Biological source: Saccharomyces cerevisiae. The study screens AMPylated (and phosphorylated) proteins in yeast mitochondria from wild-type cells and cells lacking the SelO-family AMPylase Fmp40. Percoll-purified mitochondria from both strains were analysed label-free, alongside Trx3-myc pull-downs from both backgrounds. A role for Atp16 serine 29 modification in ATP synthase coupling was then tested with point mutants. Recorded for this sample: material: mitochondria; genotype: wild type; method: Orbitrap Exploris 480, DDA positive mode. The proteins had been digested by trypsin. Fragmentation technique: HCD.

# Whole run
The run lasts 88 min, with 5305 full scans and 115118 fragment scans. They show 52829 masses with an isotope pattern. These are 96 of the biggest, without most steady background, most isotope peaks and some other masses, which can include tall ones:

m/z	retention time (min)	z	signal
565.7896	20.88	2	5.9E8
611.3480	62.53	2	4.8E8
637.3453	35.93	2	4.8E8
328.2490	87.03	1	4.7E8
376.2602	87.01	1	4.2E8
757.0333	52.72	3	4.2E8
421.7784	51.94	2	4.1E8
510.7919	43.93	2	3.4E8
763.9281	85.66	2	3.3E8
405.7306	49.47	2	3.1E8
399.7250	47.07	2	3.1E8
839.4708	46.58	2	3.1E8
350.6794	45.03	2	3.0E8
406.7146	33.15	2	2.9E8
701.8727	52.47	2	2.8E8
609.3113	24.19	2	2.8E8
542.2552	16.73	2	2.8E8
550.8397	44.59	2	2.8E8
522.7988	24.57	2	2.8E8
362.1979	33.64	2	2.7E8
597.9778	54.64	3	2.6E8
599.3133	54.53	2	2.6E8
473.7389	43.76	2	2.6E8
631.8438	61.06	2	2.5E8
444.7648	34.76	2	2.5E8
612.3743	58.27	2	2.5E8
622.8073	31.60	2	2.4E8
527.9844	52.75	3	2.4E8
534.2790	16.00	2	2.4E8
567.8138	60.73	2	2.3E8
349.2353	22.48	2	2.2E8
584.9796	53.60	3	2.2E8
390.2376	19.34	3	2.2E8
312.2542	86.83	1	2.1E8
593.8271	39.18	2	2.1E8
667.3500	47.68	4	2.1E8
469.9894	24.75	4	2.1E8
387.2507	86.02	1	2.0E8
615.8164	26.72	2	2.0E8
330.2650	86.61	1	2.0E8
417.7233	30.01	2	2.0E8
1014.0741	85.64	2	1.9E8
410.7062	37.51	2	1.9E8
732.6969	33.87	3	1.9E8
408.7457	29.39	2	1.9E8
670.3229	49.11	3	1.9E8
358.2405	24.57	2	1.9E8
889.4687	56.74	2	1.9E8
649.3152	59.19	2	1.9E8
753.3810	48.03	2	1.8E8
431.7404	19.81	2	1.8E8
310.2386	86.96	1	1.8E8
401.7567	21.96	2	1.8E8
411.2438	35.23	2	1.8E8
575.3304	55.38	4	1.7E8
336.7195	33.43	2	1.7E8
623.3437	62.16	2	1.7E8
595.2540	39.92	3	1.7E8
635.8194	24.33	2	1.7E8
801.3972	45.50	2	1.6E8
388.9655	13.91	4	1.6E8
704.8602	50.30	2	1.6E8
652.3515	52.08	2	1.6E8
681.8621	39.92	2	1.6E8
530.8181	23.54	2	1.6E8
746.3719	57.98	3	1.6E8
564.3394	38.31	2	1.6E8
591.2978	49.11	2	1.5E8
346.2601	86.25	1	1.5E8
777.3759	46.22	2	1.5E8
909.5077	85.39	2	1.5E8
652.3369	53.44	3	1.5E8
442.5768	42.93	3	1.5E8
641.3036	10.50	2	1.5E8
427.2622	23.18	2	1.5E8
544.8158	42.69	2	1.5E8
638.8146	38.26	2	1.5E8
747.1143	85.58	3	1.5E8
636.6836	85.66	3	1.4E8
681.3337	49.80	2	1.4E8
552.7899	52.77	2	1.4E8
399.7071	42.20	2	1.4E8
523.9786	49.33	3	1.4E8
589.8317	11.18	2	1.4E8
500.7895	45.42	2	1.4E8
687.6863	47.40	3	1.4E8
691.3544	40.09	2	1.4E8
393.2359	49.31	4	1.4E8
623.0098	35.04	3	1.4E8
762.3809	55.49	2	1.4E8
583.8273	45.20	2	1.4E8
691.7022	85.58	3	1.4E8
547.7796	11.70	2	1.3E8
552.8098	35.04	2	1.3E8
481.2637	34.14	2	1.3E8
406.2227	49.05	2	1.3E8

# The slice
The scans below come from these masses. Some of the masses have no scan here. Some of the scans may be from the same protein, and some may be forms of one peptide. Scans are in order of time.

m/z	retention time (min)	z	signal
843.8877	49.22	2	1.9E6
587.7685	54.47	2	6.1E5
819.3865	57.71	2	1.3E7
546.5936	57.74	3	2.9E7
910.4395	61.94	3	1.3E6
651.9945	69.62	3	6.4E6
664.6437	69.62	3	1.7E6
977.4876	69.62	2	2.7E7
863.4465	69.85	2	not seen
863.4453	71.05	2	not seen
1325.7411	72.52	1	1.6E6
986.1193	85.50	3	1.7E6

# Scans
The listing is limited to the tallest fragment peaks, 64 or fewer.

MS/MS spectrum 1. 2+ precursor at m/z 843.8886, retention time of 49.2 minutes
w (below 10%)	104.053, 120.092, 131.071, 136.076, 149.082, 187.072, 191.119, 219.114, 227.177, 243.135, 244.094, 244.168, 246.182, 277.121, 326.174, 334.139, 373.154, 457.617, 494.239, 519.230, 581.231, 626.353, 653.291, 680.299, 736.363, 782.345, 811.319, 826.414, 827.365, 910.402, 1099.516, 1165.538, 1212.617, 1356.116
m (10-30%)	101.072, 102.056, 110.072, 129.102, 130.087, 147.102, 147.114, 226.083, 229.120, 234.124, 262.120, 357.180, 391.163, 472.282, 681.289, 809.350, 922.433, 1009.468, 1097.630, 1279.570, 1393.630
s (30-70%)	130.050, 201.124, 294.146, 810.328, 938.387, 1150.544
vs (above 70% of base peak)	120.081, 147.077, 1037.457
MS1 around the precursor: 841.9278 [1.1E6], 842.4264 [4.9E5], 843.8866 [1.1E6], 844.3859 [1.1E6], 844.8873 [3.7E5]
Best hit: DIEGEHEQVLENFQ
ID confidence: 99%
From: Glycerol kinase (GUT1, P32190)
Interpreted peaks:
120.08 → Imm-F
147.08 → y1
1037.46 → b9
938.39 → b8
294.15 → y2
130.05 → y1-NH3
1150.54 → b10
201.12 → a2
810.33 → b7
1279.57 → b11
1393.63 → b12
681.29 → b6
234.12 → internal-NF-CO
110.07 → Imm-H
1009.47 → a9
102.06 → Imm-E
229.12 → b2
101.07 → Imm-Q
226.08 → internal-EN-H2O
357.18 → internal-EQV
391.16 → y3-NH3
262.12 → internal-NF
277.12 → y2-NH3
243.14 → internal-IE
653.29 → a6
244.09 → internal-EN
187.07 → internal-EG
519.23 → b9++
494.24 → internal-HEQV

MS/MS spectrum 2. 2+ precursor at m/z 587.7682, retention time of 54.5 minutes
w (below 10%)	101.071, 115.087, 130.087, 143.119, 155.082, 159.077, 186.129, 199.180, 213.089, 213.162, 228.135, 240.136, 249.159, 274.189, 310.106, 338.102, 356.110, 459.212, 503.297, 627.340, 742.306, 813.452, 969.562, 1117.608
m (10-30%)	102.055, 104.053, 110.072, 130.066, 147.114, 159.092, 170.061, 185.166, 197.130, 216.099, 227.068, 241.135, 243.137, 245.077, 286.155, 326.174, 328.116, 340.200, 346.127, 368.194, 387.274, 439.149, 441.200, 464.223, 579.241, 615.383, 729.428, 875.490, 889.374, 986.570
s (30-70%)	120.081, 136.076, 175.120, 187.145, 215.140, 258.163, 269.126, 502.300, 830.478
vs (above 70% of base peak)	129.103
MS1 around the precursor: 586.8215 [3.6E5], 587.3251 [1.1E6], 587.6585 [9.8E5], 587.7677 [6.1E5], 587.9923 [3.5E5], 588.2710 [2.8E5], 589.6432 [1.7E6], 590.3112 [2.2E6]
Best hit: WVFYN[Deamidated]GMEK
ID confidence: 90%
From: Glycerol kinase (GUT1, P32190)
Interpreted peaks:
129.10 → y1-H2O
120.08 → Imm-F
258.16 → a2
136.08 → Imm-Y
159.09 → Imm-W
104.05 → Imm-M
579.24 → y5
889.37 → y7
102.06 → Imm-E
464.22 → y4
147.11 → y1
286.16 → b2
742.31 → y6
130.09 → y1-NH3

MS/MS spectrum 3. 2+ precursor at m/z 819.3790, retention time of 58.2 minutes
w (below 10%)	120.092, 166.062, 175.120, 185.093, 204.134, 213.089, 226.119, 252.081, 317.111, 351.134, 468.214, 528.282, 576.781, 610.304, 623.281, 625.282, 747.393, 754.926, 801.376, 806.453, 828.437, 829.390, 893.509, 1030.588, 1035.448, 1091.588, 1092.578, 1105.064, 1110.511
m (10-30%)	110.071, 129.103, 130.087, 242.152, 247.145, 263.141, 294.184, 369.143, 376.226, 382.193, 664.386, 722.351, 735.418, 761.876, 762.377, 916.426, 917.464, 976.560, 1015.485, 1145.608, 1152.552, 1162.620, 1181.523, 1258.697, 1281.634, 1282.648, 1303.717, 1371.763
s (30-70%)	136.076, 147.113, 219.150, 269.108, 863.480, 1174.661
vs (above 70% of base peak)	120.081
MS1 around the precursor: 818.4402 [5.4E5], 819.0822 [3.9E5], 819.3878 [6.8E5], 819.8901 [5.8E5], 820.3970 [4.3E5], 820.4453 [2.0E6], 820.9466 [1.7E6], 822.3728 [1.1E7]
Best hit: DPSSVHVSWDAYFK
ID confidence: 90%
From: 2-oxoglutarate dehydrogenase, mitochondrial (KGD1, P20967)
Interpreted peaks:
120.08 → Imm-F
136.08 → Imm-Y
147.11 → y1
129.10 → y1-H2O
294.18 → y2
916.43 → y7
110.07 → Imm-H
762.38 → y13++ iso1
1152.55 → y9
1015.49 → y8
369.14 → b4-H2O
130.09 → y1-NH3
722.35 → b7
761.88 → y13++
1181.52 → b11
468.21 → b5-H2O
185.09 → a2
623.28 → b6
528.28 → y4
829.39 → y6
576.78 → y9++
213.09 → b2

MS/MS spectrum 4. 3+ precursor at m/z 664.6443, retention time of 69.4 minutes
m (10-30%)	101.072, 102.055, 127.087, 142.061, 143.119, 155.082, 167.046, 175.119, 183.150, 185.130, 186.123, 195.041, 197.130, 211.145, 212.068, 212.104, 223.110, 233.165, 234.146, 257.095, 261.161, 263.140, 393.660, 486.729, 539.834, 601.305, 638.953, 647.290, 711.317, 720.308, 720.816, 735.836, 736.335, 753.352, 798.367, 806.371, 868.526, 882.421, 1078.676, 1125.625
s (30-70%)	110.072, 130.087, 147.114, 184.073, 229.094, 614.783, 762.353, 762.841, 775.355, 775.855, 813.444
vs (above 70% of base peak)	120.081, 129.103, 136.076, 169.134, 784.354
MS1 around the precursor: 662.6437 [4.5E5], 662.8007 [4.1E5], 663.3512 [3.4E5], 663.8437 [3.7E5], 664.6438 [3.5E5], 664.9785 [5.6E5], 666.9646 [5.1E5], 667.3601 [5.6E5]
Best hit: NNPVPPELTLDYYGFSK plus a calcium ion in place of two protons (+37.947 Da), site not determined
ID confidence: 40%
From: 2-oxoglutarate dehydrogenase, mitochondrial (KGD1, P20967), if the peptide is right
Interpreted peaks:
120.08 → Imm-F
784.35 → y13++
136.08 → Imm-Y
129.10 → y1-H2O
775.86 → y13-NH3++
147.11 → y1
775.36 → y13-H2O++
130.09 → y1-NH3
229.09 → b2
212.07 → b2-NH3
882.42 → y15++
736.34 → y12++ iso1
234.15 → y2
735.84 → y12++
601.31 → y5

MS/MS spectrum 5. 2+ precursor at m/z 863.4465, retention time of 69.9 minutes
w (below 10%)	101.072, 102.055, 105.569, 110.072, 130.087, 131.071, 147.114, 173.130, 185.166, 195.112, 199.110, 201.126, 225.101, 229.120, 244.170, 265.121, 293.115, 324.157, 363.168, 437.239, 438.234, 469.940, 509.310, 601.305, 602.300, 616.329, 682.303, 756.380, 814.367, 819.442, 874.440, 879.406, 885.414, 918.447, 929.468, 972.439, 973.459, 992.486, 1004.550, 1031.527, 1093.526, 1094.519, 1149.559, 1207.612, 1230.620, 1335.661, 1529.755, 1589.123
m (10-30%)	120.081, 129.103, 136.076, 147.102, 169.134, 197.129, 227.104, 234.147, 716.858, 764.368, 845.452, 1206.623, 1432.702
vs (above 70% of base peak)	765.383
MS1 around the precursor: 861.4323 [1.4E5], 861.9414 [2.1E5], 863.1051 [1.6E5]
Best hit: PVPPELTLDYYGFSK
ID confidence: 99%
From: 2-oxoglutarate dehydrogenase, mitochondrial (KGD1, P20967)
Interpreted peaks:
765.38 → y13++
169.13 → a2
1432.70 → y12
136.08 → Imm-Y
120.08 → Imm-F
129.10 → y1-H2O
234.15 → y2
716.86 → y12++
764.37 → y6
1206.62 → y10
227.10 → internal-PE
197.13 → b2
147.11 → y1
438.23 → y4
1093.53 → y9
199.11 → internal-PE-CO
1529.76 → y13
756.38 → y13-H2O++
102.06 → Imm-E
879.41 → y7
601.31 → y5
992.49 → y8
1335.66 → y11
195.11 → internal-PP
324.16 → internal-PPE
201.13 → internal-LD-CO
229.12 → internal-LD
130.09 → y1-NH3

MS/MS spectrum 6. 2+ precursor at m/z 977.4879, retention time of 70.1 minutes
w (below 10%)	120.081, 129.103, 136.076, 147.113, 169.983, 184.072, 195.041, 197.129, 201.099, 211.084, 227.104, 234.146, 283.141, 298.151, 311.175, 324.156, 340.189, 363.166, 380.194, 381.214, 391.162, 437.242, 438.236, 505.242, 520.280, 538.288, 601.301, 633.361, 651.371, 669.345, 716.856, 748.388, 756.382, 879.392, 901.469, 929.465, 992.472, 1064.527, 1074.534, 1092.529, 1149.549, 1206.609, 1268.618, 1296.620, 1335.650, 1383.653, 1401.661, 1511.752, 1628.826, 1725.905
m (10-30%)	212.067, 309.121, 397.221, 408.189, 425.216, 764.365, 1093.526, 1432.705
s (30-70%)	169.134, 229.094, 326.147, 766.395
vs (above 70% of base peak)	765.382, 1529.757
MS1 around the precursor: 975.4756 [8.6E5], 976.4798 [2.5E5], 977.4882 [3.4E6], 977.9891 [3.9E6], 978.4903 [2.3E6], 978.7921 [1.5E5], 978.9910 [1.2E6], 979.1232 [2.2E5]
Against scan 5, this peptide measures about 228.08 Da heavier. Shared peaks include scan 5's y8, y9, y10, y11, y12, y12++, y13 and y13++. Moved by the same mass: scan 5's b2 to 425.22 (b4 here).
Best hit: NNPVPPELTLDYYGFSK
ID confidence: 99%
From: 2-oxoglutarate dehydrogenase, mitochondrial (KGD1, P20967)
Interpreted peaks:
1529.76 → y13
765.38 → y13++
229.09 → b2
326.15 → b3
169.13 → internal-PV-CO
397.22 → a4
408.19 → b4-NH3
309.12 → b3-NH3
212.07 → b2-NH3
1432.71 → y12
764.37 → y6
425.22 → b4
1093.53 → y9
879.39 → y7
716.86 → y12++
197.13 → internal-PV
1511.75 → y13-H2O
1206.61 → y10
234.15 → y2
992.47 → y8
438.24 → y4
437.24 → internal-PPEL
324.16 → internal-PPE
1335.65 → y11
601.30 → y5
651.37 → internal-PPELTL
538.29 → internal-PPELT
201.10 → a2
120.08 → Imm-F
298.15 → a3
311.18 → internal-NPV
129.10 → y1-H2O
147.11 → y1
756.38 → y13-H2O++
136.08 → Imm-Y
520.28 → internal-PVPPE
227.10 → internal-PE
381.21 → y3
633.36 → internal-PVPPEL
505.24 → b5-NH3
669.35 → internal-PELTLD
211.08 → b2-H2O
1628.83 → y14
340.19 → internal-PEL

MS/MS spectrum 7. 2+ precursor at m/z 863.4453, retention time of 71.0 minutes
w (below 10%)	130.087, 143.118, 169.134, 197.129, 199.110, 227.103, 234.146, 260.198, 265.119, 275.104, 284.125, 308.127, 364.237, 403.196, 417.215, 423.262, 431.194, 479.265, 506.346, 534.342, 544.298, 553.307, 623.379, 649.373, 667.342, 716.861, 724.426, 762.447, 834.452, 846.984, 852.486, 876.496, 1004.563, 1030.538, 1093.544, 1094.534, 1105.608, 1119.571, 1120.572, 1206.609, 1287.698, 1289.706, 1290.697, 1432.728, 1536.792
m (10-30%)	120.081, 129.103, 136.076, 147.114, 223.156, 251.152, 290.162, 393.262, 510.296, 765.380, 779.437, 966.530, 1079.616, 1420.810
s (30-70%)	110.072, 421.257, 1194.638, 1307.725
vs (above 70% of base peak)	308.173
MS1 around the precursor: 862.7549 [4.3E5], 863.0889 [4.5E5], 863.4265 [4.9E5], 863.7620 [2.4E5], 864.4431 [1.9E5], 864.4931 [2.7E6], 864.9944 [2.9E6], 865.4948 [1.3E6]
The same precursor as scan 5. Recurring here: scan 5's b2, y1, y2, y10, y12++ and y13++.
Best hit: PVPPELTLDYYGFSK
ID confidence: 55%
From: 2-oxoglutarate dehydrogenase, mitochondrial (KGD1, P20967), if the peptide is right
Interpreted peaks:
765.38 → y13++
136.08 → Imm-Y
147.11 → y1
129.10 → y1-H2O
120.08 → Imm-F
234.15 → y2
130.09 → y1-NH3
169.13 → a2
716.86 → y12++
1206.61 → y10
197.13 → b2
431.19 → y7-H2O++

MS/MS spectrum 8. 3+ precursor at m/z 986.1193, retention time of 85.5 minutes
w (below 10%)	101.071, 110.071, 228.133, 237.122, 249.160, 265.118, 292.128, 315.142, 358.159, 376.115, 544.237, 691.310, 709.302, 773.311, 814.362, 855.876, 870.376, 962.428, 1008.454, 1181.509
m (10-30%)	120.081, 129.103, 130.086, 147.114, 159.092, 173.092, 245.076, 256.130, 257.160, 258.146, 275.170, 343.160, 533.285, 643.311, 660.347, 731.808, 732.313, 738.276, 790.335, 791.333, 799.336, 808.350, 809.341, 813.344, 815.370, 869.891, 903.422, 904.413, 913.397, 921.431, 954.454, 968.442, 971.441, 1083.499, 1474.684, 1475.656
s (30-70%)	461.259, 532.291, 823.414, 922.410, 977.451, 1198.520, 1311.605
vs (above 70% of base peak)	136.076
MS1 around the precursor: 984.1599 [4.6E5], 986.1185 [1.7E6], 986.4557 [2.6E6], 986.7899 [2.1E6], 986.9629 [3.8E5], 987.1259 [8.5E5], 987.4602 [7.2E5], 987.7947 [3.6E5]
Best hit: ATTGTDNFLSTSNATYIDEMYQAWQK
ID confidence: 99%
From: 2-oxoglutarate dehydrogenase, mitochondrial (KGD1, P20967)
Interpreted peaks:
136.08 → Imm-Y
1198.52 → y9
823.41 → y6
461.26 → y3
532.29 → y4
1311.61 → y10
954.45 → y7
147.11 → y1
660.35 → y5
1083.50 → y8
808.35 → b8
258.15 → y2-NH3
921.43 → b9
1474.68 → y11
815.37 → y13-NH3++
275.17 → y2
791.33 → b8-NH3
903.42 → b9-H2O
129.10 → y1-H2O
904.41 → b9-NH3
120.08 → Imm-F
130.09 → y1-NH3
159.09 → Imm-W
256.13 → b3-H2O
790.34 → b8-H2O
257.16 → y2-H2O
643.31 → y5-NH3
173.09 → b2
245.08 → internal-DE
101.07 → Imm-Q
237.12 → internal-TY-CO
292.13 → internal-YQ
1181.51 → y9-NH3
265.12 → internal-TY
1008.45 → b10

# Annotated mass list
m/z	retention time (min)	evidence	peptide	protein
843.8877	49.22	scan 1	DIEGEHEQVLENFQ	GUT1
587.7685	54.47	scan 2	WVFYN[Deamidated]GMEK	GUT1
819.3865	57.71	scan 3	DPSSVHVSWDAYFK	KGD1
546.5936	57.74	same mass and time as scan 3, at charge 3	DPSSVHVSWDAYFK	KGD1
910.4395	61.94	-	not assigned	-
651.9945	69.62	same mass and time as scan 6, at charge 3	NNPVPPELTLDYYGFSK	KGD1
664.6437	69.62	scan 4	NNPVPPELTLDYYGFSK with a calcium ion in place of two protons (+37.947 Da); the site is not settled (only a guess)	KGD1, if the peptide is right
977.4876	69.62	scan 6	NNPVPPELTLDYYGFSK	KGD1
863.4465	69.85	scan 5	PVPPELTLDYYGFSK	KGD1
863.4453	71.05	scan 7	PVPPELTLDYYGFSK (uncertain)	KGD1, if the peptide is right
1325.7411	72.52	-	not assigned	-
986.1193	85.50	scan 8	ATTGTDNFLSTSNATYIDEMYQAWQK	KGD1

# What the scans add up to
- Scans 1 and 2: 2 peptides of Glycerol kinase (GUT1, P32190). These scans cover residues 644-652 and 696-709 of its 709 residues.
- Scans 3, 5, 6 and 8: 4 peptides of 2-oxoglutarate dehydrogenase, mitochondrial (KGD1, P20967). These scans cover residues 37-76 and 154-170 of its 1014 residues. Scans 4 and 7 may belong here too.